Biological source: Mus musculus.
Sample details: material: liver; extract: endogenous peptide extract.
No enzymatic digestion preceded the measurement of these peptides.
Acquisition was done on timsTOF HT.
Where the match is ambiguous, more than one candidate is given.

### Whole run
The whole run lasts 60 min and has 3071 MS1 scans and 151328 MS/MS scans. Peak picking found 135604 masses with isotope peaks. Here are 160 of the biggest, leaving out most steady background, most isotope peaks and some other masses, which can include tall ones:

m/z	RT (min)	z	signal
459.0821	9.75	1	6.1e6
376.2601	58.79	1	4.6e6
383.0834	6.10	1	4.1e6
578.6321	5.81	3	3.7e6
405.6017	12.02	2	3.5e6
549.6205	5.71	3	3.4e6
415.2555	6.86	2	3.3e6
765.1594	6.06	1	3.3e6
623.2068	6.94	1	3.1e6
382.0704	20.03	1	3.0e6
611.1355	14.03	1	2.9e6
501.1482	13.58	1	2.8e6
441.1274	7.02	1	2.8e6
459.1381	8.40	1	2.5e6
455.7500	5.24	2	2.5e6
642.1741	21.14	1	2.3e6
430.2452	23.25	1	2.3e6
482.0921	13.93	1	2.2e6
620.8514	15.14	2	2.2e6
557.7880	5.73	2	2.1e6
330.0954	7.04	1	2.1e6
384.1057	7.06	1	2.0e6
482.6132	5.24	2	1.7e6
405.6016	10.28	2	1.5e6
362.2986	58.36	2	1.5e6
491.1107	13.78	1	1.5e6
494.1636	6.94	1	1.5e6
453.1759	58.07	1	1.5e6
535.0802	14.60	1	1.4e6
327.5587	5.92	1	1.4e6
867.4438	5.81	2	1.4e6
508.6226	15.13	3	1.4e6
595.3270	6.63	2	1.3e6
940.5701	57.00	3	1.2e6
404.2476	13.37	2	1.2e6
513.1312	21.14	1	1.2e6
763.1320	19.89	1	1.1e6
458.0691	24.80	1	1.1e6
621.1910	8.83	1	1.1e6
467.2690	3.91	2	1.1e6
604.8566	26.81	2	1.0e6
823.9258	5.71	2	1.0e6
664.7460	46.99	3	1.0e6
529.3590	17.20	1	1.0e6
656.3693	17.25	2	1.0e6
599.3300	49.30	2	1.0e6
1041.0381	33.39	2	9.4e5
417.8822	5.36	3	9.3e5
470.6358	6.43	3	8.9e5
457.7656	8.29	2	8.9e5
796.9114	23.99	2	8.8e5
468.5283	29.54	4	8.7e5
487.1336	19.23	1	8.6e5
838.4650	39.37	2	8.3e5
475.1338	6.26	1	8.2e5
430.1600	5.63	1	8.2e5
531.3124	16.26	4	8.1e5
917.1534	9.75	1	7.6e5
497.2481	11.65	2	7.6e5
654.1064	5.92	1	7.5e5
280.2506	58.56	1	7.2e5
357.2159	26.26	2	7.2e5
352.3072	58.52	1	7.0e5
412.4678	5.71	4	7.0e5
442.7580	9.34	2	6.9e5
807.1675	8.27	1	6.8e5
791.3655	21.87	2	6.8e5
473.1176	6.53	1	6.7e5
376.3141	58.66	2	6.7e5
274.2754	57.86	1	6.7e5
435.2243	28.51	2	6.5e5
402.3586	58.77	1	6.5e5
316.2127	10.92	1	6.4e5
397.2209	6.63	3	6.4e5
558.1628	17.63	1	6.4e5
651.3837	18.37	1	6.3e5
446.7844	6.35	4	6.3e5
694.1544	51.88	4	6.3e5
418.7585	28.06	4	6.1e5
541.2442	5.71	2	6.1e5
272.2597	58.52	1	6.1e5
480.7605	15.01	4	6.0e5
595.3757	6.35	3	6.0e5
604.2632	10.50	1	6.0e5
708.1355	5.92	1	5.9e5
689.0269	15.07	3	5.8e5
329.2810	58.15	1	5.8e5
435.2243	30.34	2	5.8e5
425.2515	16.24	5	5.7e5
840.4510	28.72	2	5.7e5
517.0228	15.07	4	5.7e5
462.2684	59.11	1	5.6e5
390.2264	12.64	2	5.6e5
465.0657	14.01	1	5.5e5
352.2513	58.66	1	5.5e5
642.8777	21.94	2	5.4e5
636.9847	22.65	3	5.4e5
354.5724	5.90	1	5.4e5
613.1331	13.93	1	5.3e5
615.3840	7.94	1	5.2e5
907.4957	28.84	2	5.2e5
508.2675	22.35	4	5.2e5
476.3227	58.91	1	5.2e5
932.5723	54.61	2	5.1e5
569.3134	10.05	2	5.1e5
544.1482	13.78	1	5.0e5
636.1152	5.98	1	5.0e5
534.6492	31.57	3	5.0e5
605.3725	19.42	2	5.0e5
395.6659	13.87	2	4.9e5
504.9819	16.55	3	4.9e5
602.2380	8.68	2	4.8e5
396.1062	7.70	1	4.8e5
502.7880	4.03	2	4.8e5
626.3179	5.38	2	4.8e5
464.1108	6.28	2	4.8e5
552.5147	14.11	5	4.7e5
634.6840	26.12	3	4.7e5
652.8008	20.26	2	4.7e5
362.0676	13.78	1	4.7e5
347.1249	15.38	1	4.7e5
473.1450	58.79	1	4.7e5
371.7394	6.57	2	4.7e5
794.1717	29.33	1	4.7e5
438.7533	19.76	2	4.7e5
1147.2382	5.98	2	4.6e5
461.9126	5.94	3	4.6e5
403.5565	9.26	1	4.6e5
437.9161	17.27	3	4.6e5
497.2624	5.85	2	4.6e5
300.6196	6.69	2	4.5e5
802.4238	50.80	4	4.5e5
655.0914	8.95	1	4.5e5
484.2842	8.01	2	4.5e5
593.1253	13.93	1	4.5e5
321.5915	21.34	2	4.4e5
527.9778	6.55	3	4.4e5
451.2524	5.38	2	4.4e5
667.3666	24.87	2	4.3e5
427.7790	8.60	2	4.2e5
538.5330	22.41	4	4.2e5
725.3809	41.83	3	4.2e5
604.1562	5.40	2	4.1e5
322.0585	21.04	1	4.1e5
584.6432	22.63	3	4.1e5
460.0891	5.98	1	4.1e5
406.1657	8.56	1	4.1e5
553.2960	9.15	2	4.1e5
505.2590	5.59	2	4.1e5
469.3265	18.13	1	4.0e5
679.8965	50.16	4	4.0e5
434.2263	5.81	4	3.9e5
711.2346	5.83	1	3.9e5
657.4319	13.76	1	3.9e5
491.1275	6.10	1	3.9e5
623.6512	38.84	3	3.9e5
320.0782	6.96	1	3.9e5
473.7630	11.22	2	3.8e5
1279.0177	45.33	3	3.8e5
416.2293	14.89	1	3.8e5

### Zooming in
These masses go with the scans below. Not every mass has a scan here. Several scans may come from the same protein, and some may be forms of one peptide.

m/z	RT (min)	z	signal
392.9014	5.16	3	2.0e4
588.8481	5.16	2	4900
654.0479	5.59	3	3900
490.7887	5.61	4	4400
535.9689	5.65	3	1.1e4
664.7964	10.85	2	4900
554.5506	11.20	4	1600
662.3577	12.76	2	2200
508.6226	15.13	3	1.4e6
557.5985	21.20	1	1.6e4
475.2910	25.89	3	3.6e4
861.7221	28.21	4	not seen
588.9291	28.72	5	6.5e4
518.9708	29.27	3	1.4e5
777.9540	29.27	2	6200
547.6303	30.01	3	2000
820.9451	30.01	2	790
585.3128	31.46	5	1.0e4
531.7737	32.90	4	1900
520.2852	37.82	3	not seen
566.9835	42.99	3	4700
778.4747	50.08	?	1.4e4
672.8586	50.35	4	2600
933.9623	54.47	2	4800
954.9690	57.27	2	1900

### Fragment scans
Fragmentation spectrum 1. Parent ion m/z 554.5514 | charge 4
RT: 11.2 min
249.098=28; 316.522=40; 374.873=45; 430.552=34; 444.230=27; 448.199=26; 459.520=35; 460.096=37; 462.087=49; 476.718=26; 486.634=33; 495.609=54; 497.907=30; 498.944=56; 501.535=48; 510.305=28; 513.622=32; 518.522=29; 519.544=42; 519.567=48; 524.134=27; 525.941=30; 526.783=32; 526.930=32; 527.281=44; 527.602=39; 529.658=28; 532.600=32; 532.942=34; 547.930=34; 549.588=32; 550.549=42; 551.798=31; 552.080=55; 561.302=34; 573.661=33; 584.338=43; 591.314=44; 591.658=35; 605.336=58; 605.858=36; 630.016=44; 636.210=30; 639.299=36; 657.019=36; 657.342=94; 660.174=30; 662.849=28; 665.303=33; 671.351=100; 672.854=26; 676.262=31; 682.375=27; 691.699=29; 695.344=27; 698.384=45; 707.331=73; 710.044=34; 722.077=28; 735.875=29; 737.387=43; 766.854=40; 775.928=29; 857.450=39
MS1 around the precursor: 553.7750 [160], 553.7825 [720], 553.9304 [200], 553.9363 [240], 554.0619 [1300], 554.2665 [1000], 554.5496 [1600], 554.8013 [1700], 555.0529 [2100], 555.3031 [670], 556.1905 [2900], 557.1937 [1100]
Fragment assignments: 591.314: y5; 605.336: y10²⁺; 698.384: y12²⁺; 707.331: b6
Top candidate: TKQSFDLSVKAQYKKNSDK
Reliability: 0.60
Runners-up: none
Protein: Apolipoprotein B-100 (Apob, E9Q414), if the peptide is right

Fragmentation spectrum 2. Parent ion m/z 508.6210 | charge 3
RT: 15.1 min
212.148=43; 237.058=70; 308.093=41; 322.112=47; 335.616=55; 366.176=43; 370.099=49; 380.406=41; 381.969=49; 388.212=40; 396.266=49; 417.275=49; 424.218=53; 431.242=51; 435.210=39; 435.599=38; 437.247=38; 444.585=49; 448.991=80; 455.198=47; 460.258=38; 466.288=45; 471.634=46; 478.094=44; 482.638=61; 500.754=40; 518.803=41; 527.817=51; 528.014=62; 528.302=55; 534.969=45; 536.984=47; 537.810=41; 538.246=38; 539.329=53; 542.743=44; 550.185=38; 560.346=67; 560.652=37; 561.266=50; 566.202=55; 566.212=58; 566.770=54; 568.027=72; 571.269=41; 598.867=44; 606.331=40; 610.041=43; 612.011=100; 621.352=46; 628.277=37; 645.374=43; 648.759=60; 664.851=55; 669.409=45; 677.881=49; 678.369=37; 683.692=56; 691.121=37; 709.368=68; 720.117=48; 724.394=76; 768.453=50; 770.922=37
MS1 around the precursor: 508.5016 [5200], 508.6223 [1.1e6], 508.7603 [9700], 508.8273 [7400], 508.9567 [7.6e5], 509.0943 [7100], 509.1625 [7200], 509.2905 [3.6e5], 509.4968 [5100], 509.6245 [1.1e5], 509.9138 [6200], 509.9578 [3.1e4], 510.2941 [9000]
Fragment assignments: none
Top candidate: no confident match

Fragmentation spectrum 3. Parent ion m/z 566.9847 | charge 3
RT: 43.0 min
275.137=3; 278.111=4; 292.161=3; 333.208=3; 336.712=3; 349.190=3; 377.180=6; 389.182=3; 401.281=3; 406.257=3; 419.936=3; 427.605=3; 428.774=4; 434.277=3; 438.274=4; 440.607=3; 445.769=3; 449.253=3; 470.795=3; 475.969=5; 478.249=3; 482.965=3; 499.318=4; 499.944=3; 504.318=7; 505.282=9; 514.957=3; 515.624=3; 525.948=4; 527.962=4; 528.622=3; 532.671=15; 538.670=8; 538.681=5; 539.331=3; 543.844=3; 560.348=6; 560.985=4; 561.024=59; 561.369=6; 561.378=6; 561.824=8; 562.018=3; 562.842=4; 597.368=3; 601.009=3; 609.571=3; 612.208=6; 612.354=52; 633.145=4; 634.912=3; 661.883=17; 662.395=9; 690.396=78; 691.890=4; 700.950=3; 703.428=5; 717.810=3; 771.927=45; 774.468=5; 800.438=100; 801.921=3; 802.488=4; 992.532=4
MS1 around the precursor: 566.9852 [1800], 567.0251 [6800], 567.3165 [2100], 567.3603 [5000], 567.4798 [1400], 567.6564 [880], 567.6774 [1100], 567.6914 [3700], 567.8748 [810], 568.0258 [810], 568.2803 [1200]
Fragment assignments: 401.281: y3; 505.282: y8²⁺; 561.824: y9²⁺; 612.354: y10²⁺; 661.883: y11²⁺; 690.396: y12²⁺; 771.927: y13²⁺; 800.438: y14²⁺; 377.180: b4; 703.428: y5-NH3; 774.468: y6-NH3; 992.532: y8-NH3; 292.161: a3; 560.985: parent-H2O³⁺; 278.111: internal-GYG
Top candidate: VGYGVTLSMAYRLLR
Reliability: 0.99
Runners-up: none
Protein: Microsomal glutathione S-transferase 1 (Mgst1, Q91VS7)

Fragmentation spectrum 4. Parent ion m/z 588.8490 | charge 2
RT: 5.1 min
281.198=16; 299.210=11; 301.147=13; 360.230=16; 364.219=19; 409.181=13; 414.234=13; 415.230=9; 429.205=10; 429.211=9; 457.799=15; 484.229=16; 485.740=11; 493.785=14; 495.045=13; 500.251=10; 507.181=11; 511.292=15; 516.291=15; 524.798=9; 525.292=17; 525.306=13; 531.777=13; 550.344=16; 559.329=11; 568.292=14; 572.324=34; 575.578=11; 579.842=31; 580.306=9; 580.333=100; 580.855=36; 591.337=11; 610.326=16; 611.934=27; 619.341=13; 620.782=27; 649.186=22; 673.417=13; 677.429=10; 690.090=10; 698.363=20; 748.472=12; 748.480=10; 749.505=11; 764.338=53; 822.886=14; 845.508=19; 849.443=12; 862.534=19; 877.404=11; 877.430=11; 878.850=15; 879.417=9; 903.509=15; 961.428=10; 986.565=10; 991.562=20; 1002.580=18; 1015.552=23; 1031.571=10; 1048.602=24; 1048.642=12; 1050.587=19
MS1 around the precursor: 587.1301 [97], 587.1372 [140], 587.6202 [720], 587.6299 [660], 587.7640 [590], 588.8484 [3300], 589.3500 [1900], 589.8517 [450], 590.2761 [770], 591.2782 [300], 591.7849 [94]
Fragment assignments: 748.480: y6; 862.534: y7; 991.562: y8; 1048.602: y9; 524.798: y9²⁺; 429.211: b4; 500.251: b5; 903.509: b8; 1002.580: b9; 845.508: y7-NH3; 1031.571: y9-NH3; 516.291: y9-NH3²⁺; 610.326: b6-H2O; 579.842: parent-H2O²⁺; 580.333: parent-NH3²⁺
Top candidate: KGENAKKFVR
Reliability: 0.99
Runners-up: none
Protein: Microsomal glutathione S-transferase 1 (Mgst1, Q91VS7)

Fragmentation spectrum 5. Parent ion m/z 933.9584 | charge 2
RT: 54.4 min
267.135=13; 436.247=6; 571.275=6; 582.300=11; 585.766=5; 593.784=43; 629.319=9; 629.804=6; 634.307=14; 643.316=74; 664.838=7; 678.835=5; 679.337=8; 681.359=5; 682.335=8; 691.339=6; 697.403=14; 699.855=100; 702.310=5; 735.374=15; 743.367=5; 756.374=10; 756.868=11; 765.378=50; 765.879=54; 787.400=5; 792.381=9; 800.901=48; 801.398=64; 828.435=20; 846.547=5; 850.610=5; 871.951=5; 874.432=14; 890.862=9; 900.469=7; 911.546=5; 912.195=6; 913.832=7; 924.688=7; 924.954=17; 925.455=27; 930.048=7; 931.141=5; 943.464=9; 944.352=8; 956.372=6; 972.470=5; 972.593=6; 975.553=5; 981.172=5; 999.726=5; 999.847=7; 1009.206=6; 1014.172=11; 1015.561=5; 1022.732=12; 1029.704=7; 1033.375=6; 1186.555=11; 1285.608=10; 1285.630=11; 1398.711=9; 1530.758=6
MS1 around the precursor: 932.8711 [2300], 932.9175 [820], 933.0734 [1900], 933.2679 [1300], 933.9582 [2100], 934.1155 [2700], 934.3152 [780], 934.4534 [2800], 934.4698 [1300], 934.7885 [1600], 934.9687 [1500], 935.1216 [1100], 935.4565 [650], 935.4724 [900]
Fragment assignments: 267.135: y2; 582.300: y5; 681.359: y6; 697.403: b6; 828.435: b7; 943.464: b8; 1186.555: b10; 593.784: b10²⁺; 1285.630: b11; 643.316: b11²⁺; 1398.711: b12; 699.855: b12²⁺; 765.378: b13²⁺; 800.901: b14²⁺; 874.432: b15²⁺; 792.381: y7-H2O; 634.307: b11-H2O²⁺; 691.339: b12-NH3²⁺; 756.374: b13-H2O²⁺; 756.868: b13-NH3²⁺; 924.954: parent-H2O²⁺; 925.455: parent-NH3²⁺; 765.879: b13²⁺ iso1; 801.398: b14²⁺ iso1
Top candidate: ADLRQLMDNEVLMAFT
Reliability: 0.99
Runners-up: none
Protein: Microsomal glutathione S-transferase 1 (Mgst1, Q91VS7)

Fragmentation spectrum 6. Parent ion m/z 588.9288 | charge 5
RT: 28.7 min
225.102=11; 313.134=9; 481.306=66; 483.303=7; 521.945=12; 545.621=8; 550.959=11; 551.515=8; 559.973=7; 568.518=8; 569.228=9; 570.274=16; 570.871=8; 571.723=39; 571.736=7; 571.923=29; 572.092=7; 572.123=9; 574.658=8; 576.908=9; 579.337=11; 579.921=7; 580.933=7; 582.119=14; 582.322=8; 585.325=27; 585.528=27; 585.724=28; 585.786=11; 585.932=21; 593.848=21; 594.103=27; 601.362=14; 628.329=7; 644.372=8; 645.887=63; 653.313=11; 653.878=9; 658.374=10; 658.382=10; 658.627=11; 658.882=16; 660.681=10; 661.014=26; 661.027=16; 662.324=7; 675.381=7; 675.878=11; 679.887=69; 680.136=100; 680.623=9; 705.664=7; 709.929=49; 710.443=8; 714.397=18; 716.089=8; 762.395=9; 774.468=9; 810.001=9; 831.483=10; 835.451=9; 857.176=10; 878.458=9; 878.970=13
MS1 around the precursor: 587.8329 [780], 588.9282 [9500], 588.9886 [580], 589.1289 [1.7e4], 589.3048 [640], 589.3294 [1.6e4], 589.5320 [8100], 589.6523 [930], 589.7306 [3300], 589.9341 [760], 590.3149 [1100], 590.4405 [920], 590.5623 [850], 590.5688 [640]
Fragment assignments: none
Top candidate: no confident match

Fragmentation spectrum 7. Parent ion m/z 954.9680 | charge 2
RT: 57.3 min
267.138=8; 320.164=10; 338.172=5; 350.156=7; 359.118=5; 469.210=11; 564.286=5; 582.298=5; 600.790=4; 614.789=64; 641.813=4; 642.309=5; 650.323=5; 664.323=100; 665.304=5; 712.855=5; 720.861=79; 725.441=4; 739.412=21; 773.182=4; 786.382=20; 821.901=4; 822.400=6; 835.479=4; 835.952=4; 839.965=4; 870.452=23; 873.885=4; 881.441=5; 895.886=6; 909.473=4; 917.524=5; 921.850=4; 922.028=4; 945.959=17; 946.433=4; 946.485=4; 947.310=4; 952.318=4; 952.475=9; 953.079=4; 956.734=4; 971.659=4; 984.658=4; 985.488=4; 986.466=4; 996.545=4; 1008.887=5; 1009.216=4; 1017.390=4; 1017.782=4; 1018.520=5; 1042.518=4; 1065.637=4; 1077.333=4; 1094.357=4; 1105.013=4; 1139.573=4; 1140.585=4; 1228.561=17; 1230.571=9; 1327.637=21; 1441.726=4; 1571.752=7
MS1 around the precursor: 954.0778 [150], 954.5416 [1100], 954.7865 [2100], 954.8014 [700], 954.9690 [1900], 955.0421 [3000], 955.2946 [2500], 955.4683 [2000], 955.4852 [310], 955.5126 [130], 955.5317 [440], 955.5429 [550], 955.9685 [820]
Compared with scan 5, this peptide measures about 42.02 Da heavier. Recurring here: scan 5's y2 and y5. Moved by the same mass, divided by the ion's charge: that scan's b6 to 739.412, b7 to 870.452, b8 to 985.488, b10 to 1228.561, b10²⁺ to 614.789.
Fragment assignments: 267.138: y2; 338.172: y3; 469.210: y4; 582.298: y5; 739.412: b6; 870.452: b7; 985.488: b8; 1228.561: b10; 614.789: b10²⁺; 1327.637: b11; 664.323: b11²⁺; 720.861: b12²⁺; 1571.752: b13; 786.382: b13²⁺; 821.901: b14²⁺; 320.164: y3-H2O; 564.286: y5-H2O; 945.959: parent-H2O²⁺; 946.433: parent-NH3²⁺; 350.156: internal-MAF; 359.118: internal-DNE; 822.400: b14²⁺ iso1
Top candidate: [Acetyl]-ADLRQLMDNEVLMAFT
Reliability: 0.99
Runners-up: none
Protein: Microsomal glutathione S-transferase 1 (Mgst1, Q91VS7)

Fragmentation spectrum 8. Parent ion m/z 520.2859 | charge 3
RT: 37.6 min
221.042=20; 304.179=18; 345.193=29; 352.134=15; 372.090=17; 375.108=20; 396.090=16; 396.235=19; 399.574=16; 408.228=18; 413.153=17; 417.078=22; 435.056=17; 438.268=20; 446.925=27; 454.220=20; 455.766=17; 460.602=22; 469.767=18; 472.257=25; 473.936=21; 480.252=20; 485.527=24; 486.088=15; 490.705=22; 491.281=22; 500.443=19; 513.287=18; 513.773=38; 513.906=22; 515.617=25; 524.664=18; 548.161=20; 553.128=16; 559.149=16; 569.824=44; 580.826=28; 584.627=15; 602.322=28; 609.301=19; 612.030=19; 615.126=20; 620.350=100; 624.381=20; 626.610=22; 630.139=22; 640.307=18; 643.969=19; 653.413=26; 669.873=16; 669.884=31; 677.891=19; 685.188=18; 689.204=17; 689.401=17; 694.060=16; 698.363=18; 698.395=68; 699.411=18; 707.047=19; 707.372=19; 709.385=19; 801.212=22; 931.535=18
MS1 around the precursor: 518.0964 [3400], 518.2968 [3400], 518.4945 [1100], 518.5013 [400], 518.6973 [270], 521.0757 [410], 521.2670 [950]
Fragment assignments: 469.767: y7²⁺; 513.287: y8²⁺; 569.824: y9²⁺; 620.350: y10²⁺; 669.884: y11²⁺; 446.925: y11³⁺; 698.395: y12²⁺
Top candidate: YGVTLSM[Oxidation]AYRLLR
Reliability: 0.99
Runners-up: none
Protein: Microsomal glutathione S-transferase 1 (Mgst1, Q91VS7)

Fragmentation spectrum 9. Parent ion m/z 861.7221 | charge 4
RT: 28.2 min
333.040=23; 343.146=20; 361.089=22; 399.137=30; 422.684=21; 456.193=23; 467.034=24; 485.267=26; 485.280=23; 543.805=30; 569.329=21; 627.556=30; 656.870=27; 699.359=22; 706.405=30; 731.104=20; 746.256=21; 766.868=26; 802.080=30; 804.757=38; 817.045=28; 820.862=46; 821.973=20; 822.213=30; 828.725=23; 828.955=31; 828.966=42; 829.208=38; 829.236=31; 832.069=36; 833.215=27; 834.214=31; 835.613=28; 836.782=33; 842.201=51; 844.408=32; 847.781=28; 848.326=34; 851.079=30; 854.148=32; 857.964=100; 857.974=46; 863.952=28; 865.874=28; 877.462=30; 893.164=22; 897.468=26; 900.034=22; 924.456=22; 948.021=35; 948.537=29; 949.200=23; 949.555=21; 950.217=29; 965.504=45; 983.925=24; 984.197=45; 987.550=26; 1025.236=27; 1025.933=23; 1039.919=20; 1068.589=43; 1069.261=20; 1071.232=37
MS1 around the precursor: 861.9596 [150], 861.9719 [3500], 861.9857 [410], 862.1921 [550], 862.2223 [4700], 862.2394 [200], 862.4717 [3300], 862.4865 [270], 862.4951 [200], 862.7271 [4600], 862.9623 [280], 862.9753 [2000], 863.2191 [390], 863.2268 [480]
Fragment assignments: none
Top candidate: not identified

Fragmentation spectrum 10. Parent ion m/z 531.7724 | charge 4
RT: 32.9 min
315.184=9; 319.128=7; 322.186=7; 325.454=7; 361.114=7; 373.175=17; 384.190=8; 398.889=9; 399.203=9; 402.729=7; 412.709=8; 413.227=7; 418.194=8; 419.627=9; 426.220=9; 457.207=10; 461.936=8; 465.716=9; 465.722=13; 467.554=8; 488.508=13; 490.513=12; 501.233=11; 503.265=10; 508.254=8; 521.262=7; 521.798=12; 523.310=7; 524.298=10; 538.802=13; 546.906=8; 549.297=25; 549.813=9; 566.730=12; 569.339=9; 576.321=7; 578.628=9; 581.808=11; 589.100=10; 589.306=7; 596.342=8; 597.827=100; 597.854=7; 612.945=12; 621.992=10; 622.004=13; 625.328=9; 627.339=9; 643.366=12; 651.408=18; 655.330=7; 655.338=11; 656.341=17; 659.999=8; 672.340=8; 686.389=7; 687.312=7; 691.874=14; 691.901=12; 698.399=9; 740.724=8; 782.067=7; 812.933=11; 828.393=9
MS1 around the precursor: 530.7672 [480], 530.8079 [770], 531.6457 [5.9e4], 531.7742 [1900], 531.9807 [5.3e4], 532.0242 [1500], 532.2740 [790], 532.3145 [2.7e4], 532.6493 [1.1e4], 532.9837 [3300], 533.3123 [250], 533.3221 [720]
Fragment assignments: 322.186: y2; 549.297: y8²⁺; 597.827: y9²⁺; 398.889: y9³⁺; 655.338: y10²⁺; 627.339: y14³⁺; 373.175: b3; 501.233: b4; 687.312: b5; 465.722: b7²⁺; 589.306: y9-NH3²⁺; 399.203: b6-H2O²⁺; 457.207: b7-NH3²⁺
Top candidate: DEKQWKDPFVFRPERF
Reliability: 0.99
Runners-up: none
Protein: Cytochrome P450 1A2 (Cyp1a2, P00186)

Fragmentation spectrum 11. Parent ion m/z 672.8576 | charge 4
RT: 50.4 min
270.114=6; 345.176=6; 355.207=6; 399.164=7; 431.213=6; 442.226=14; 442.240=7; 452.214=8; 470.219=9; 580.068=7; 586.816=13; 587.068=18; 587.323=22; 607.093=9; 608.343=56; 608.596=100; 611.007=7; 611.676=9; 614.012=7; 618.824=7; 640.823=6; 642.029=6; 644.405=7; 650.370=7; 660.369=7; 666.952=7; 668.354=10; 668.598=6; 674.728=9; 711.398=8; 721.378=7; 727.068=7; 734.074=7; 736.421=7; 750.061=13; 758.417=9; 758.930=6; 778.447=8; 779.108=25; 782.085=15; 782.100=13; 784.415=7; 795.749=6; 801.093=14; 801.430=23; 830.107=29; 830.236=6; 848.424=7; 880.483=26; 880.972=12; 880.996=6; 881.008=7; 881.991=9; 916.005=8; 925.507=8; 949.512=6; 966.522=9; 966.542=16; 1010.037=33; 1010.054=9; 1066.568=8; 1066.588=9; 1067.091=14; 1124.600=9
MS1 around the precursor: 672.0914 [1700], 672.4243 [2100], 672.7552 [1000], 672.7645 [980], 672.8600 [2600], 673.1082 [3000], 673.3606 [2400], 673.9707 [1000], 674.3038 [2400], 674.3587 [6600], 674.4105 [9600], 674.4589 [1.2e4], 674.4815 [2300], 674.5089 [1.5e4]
Fragment assignments: 758.417: y12²⁺; 880.483: y14²⁺; 587.323: y14³⁺; 916.005: y15²⁺; 611.007: y15³⁺; 966.522: y16²⁺; 1010.037: y17²⁺; 1066.588: y18²⁺; 711.398: y18³⁺; 782.085: y20³⁺; 801.093: y21³⁺; 830.107: y22³⁺; 345.176: b4; 442.226: b5; 668.354: parent-H2O⁴⁺; 668.598: parent-NH3⁴⁺; 801.430: y21³⁺ iso1; 1067.091: y18²⁺ iso1
Top candidate: SLSGPDLSTALMHFRIFVGARIYH
Reliability: 0.90
Runners-up: none
Protein: Microsomal glutathione S-transferase 1 (Mgst1, Q91VS7)

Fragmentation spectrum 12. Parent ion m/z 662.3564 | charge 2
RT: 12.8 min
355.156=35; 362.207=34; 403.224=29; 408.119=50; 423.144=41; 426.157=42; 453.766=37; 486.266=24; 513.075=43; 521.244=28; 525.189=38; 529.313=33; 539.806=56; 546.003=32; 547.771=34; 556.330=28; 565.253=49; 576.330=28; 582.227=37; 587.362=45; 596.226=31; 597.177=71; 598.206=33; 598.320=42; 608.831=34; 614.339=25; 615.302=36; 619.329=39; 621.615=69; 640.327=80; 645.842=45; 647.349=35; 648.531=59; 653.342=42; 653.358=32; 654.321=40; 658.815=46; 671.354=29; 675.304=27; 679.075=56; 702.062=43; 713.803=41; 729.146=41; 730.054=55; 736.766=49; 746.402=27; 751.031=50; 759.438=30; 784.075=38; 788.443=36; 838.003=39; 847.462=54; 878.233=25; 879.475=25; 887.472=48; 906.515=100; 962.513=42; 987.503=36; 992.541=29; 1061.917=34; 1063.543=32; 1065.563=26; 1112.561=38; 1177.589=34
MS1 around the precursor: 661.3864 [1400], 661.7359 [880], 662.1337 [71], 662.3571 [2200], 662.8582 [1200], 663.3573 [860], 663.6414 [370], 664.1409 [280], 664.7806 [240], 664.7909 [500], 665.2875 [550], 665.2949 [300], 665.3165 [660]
Fragment assignments: 362.207: y3; 759.438: y6; 906.515: y7; 453.766: y7²⁺; 539.806: y9²⁺; 565.253: b6; 962.513: b9; 1063.543: b10; 1177.589: b11; 675.304: b7-H2O; 653.342: parent-H2O²⁺
Top candidate: SSATAFQRITNK
Reliability: 0.99
Runners-up: none
Protein: Microsomal glutathione S-transferase 1 (Mgst1, Q91VS7)

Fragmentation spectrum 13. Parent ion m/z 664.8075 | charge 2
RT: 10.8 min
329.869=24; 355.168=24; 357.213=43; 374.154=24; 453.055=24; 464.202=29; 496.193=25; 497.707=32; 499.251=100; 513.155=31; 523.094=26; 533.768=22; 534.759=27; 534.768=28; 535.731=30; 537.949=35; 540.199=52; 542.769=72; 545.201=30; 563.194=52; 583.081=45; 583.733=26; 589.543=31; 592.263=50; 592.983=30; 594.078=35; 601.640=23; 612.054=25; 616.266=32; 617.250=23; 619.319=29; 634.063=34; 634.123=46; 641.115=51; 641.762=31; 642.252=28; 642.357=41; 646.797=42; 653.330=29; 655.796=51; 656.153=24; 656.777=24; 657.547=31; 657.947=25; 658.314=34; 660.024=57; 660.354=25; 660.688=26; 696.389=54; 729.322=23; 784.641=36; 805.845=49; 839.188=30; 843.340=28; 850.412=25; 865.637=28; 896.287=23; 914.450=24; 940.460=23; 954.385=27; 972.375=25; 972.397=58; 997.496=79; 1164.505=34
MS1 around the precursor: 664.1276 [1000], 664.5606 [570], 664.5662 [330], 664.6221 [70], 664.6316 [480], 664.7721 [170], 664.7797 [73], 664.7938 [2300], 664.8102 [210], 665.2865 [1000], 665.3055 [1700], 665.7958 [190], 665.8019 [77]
Fragment assignments: 357.213: y3; 642.357: y5; 997.496: y8; 499.251: y8²⁺; 542.769: y9²⁺; 843.340: b7; 972.397: b8; 533.768: y9-H2O²⁺; 540.199: b5-H2O; 954.385: b8-H2O; 1164.505: b10-H2O; 655.796: parent-H2O²⁺
Top candidate: EDSPEEREPLQ
Reliability: 0.99
Runners-up: none
Protein: Succinate dehydrogenase assembly factor 4, mitochondrial (Sdhaf4, Q8BTE0)

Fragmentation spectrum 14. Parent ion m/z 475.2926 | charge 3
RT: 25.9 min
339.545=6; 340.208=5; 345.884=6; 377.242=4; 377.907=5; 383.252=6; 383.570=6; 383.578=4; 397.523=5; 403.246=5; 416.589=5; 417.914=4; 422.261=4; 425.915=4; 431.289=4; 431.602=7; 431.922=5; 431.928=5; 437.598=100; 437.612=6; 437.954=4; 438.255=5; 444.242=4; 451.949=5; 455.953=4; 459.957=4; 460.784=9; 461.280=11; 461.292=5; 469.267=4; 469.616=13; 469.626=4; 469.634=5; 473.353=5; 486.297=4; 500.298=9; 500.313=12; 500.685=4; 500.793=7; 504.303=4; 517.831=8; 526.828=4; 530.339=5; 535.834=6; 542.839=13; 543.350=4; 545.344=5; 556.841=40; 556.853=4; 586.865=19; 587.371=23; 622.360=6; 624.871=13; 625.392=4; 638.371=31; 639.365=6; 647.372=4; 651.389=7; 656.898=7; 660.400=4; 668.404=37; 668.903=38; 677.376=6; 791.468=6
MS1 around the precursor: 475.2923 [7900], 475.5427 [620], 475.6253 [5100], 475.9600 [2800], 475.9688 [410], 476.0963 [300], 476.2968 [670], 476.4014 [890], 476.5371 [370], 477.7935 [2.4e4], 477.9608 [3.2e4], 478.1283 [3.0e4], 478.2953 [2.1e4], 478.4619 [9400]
Fragment assignments: 651.389: y5; 460.784: y7²⁺; 504.303: b4; 586.865: y9-NH3²⁺; 668.404: y10-NH3²⁺; 500.298: b8-NH3²⁺; 556.841: b9-NH3²⁺; 638.371: b10-NH3²⁺; 469.616: parent-NH3³⁺; 587.371: y9-NH3²⁺ iso1; 668.903: y10-NH3²⁺ iso1
Top candidate: AYRLLRSRLYL
Reliability: 0.50
Runners-up: none
Protein: Microsomal glutathione S-transferase 1 (Mgst1, Q91VS7), if the peptide is right

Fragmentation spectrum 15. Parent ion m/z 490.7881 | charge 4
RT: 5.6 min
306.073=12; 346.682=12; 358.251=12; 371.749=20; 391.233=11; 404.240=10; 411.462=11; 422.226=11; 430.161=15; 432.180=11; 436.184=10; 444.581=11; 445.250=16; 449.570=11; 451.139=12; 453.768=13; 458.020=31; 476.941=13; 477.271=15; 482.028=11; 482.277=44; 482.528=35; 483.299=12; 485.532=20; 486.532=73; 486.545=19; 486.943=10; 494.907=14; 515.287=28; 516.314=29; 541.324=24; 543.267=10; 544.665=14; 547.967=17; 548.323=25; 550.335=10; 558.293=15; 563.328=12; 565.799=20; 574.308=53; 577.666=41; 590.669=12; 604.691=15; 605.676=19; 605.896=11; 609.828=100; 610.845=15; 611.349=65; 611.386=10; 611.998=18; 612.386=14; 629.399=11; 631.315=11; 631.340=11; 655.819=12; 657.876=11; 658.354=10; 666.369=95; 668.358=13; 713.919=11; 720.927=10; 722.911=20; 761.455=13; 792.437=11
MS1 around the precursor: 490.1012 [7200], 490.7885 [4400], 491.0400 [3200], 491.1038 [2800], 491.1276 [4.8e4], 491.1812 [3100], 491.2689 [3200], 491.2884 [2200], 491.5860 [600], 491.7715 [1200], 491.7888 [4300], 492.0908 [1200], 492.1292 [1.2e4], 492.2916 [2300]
Fragment assignments: 574.308: y10²⁺; 609.828: y11²⁺; 666.369: y12²⁺; 444.581: y12³⁺; 722.911: y13²⁺; 482.277: y13³⁺; 577.666: y16³⁺; 611.349: y17³⁺; 516.314: b5; 629.399: b6; 371.749: b7²⁺; 565.799: y10-NH3²⁺; 611.386: b6-H2O; 486.532: parent-NH3⁴⁺
Top candidate: KTTGKLIAQGRHTKHLGN
Reliability: 0.90
Runners-up: none
Protein: Acyl-coenzyme A thioesterase 13 (Acot13, Q9CQR4)

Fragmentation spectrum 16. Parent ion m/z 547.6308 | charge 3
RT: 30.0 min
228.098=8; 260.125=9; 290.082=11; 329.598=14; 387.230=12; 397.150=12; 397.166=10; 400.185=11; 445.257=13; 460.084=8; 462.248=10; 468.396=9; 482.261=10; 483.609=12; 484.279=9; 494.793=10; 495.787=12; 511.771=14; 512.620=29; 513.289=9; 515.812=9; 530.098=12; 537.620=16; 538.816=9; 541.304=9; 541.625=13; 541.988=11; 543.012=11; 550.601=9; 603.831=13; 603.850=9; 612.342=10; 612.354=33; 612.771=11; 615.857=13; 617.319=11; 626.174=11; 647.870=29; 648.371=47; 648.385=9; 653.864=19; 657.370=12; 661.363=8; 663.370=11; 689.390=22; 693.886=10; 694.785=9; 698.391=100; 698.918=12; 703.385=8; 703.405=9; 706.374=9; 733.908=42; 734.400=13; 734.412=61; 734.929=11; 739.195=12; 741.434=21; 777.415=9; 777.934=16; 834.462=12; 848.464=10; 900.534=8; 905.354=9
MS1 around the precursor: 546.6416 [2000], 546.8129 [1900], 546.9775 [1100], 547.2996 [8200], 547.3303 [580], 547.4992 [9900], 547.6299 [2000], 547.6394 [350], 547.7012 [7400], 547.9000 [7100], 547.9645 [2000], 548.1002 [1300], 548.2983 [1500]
Fragment assignments: 538.816: y9²⁺; 612.354: y10²⁺; 647.870: y11²⁺; 698.391: y12²⁺; 733.908: y13²⁺; 777.415: y14²⁺; 661.363: y6-H2O; 603.831: y10-NH3²⁺; 689.390: y12-H2O²⁺; 228.098: b3-H2O; 400.185: b5-H2O; 693.886: b13-H2O²⁺; 541.625: parent-H2O³⁺; 260.125: internal-SAT; 734.412: y13²⁺ iso1
Top candidate: SSATAFQRITNKVFA
Reliability: 0.90
Runners-up: none
Protein: Microsomal glutathione S-transferase 1 (Mgst1, Q91VS7)

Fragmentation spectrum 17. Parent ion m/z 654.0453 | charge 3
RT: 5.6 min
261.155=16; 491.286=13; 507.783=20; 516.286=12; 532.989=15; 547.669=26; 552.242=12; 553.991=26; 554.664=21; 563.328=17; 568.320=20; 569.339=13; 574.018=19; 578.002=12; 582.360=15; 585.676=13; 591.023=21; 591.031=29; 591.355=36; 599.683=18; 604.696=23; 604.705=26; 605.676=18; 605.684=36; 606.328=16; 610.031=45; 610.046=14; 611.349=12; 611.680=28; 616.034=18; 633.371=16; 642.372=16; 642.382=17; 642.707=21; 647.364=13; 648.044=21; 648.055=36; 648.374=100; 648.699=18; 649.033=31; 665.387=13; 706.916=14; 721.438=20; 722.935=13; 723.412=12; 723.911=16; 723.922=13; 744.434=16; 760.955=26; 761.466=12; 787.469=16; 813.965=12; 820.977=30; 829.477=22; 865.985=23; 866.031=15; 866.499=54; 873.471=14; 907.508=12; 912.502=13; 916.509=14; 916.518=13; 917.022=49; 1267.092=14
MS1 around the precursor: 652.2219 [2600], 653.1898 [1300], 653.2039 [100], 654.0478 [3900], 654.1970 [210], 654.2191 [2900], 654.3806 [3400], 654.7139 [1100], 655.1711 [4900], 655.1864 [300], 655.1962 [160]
Fragment assignments: 568.320: y5; 865.985: y16²⁺; 916.518: y17²⁺; 611.349: y17³⁺; 760.955: b14²⁺; 829.477: b15²⁺; 907.508: y17-H2O²⁺; 491.286: b10-NH3²⁺; 569.339: b11-NH3²⁺; 820.977: b15-NH3²⁺; 648.044: parent-H2O³⁺; 648.374: parent-NH3³⁺
Top candidate: KTTGKLIAQGRHTKHLGN
Reliability: 0.90
Runners-up: none
Protein: Acyl-coenzyme A thioesterase 13 (Acot13, Q9CQR4)

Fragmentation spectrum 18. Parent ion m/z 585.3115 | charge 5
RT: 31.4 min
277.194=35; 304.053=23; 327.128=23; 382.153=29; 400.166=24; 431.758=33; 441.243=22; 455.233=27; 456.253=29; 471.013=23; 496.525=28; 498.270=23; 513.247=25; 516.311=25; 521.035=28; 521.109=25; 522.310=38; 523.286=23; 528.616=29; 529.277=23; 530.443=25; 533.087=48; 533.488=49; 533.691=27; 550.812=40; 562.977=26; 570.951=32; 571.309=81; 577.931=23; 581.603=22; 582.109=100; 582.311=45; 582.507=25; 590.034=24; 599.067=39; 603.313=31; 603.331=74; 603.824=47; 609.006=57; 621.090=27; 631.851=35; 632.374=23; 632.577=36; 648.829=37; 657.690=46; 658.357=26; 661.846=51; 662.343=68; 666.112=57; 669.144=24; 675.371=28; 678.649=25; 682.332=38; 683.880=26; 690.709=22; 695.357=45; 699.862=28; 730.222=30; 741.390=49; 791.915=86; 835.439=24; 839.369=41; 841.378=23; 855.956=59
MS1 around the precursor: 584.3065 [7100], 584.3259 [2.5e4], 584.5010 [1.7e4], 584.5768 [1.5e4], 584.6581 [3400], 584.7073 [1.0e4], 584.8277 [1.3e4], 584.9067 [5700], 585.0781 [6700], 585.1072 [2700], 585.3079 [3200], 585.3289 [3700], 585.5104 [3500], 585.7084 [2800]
Fragment assignments: 662.343: y5; 683.880: y11²⁺; 456.253: y11³⁺; 741.390: y12²⁺; 791.915: y13²⁺; 855.956: y14²⁺; 657.690: y16³⁺; 400.166: b3; 513.247: b4; 839.369: b7; 675.371: y11-NH3²⁺; 382.153: b3-H2O; 661.846: b11-H2O²⁺
Top candidate: DFHIPDNLFLKTDGRVKYTMNRNK
Reliability: 0.90
Runners-up: none
Protein: Apolipoprotein B-100 (Apob, E9Q414)

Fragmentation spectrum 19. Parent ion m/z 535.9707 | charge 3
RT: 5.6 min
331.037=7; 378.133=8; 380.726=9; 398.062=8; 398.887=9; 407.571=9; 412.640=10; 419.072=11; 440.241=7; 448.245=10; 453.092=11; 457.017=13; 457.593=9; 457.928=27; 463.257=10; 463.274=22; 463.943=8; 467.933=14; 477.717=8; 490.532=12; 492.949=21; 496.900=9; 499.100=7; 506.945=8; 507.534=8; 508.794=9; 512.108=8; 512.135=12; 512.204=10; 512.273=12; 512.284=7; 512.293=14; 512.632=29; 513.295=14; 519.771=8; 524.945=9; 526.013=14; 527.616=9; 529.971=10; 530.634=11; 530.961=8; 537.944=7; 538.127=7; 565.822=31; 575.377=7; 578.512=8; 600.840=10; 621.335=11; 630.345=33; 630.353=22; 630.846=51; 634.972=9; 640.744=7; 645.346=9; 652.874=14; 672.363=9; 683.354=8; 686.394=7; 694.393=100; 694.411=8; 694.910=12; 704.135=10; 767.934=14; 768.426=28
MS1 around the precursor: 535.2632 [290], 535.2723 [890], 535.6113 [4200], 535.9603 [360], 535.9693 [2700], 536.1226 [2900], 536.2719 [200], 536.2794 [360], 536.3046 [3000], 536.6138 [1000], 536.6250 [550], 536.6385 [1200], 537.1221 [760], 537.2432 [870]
Fragment assignments: 565.822: y9²⁺; 630.345: y10²⁺; 694.393: y11²⁺; 512.284: y12³⁺; 380.726: b6²⁺; 621.335: y10-H2O²⁺
Top candidate: AFKEKRPPRYKGE
Reliability: 0.90
Runners-up: none
Protein: Methylglutaconyl-CoA hydratase, mitochondrial (Auh, Q9JLZ3)

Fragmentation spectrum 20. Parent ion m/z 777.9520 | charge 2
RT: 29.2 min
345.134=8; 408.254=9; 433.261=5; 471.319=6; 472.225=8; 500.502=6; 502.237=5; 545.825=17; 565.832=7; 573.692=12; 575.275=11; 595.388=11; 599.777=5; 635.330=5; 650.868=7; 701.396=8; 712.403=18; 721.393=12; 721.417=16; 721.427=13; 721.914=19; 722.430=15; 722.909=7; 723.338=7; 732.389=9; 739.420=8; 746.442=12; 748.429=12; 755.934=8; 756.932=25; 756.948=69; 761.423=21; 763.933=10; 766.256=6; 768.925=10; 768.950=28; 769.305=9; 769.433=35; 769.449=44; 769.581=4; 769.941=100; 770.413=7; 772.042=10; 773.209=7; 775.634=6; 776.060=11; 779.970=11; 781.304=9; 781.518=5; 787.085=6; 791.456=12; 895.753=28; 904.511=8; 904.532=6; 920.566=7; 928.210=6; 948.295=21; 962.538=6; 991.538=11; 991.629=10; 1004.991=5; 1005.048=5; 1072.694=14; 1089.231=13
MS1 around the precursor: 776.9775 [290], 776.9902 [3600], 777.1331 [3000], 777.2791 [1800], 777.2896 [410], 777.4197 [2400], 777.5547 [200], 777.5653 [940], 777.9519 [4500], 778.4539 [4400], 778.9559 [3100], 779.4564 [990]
Fragment assignments: 408.254: y3; 920.566: y7; 595.388: y9²⁺; 635.330: b5; 748.429: b6; 904.511: b7; 991.538: b8; 712.403: b11²⁺; 768.950: parent-H2O²⁺; 769.433: parent-NH3²⁺; 769.449: parent-H2O²⁺ iso1
Top candidate: MAYRLLRSRLYL
Reliability: 0.85
Runners-up: none
Protein: Microsomal glutathione S-transferase 1 (Mgst1, Q91VS7)

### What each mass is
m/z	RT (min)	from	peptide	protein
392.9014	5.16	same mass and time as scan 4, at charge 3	KGENAKKFVR	Mgst1
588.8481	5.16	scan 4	KGENAKKFVR	Mgst1
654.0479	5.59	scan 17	KTTGKLIAQGRHTKHLGN	Acot13
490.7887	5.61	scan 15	KTTGKLIAQGRHTKHLGN	Acot13
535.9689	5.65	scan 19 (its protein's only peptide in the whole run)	AFKEKRPPRYKGE	Auh (rests on one peptide)
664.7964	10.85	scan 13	EDSPEEREPLQ	Sdhaf4
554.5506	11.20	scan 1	TKQSFDLSVKAQYKKNSDK (uncertain)	Apob, if the peptide is right
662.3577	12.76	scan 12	SSATAFQRITNK	Mgst1
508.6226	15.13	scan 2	unassigned	-
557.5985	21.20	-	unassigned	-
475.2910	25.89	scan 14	AYRLLRSRLYL (uncertain)	Mgst1, if the peptide is right
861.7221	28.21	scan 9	unassigned	-
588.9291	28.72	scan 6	unassigned	-
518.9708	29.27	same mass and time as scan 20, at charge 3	MAYRLLRSRLYL	Mgst1
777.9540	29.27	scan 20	MAYRLLRSRLYL	Mgst1
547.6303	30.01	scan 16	SSATAFQRITNKVFA	Mgst1
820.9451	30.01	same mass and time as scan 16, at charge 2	SSATAFQRITNKVFA	Mgst1
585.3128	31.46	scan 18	DFHIPDNLFLKTDGRVKYTMNRNK	Apob
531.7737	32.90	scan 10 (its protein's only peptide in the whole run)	DEKQWKDPFVFRPERF	Cyp1a2 (rests on one peptide)
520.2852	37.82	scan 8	YGVTLSM[Oxidation]AYRLLR	Mgst1
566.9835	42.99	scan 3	VGYGVTLSMAYRLLR	Mgst1
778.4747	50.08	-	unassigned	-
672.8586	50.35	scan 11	SLSGPDLSTALMHFRIFVGARIYH	Mgst1
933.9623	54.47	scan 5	ADLRQLMDNEVLMAFT	Mgst1
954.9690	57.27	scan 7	[Acetyl]-ADLRQLMDNEVLMAFT	Mgst1

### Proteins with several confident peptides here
- Scans 3, 4, 5, 7, 8, 11, 12, 16 and 20: 8 peptides of Microsomal glutathione S-transferase 1 (Mgst1, Q91VS7). These scans cover residues 2-17, 31-45, 55-64, 94-117 and 136-155 of its 155 residues. Scan 14 may belong here too.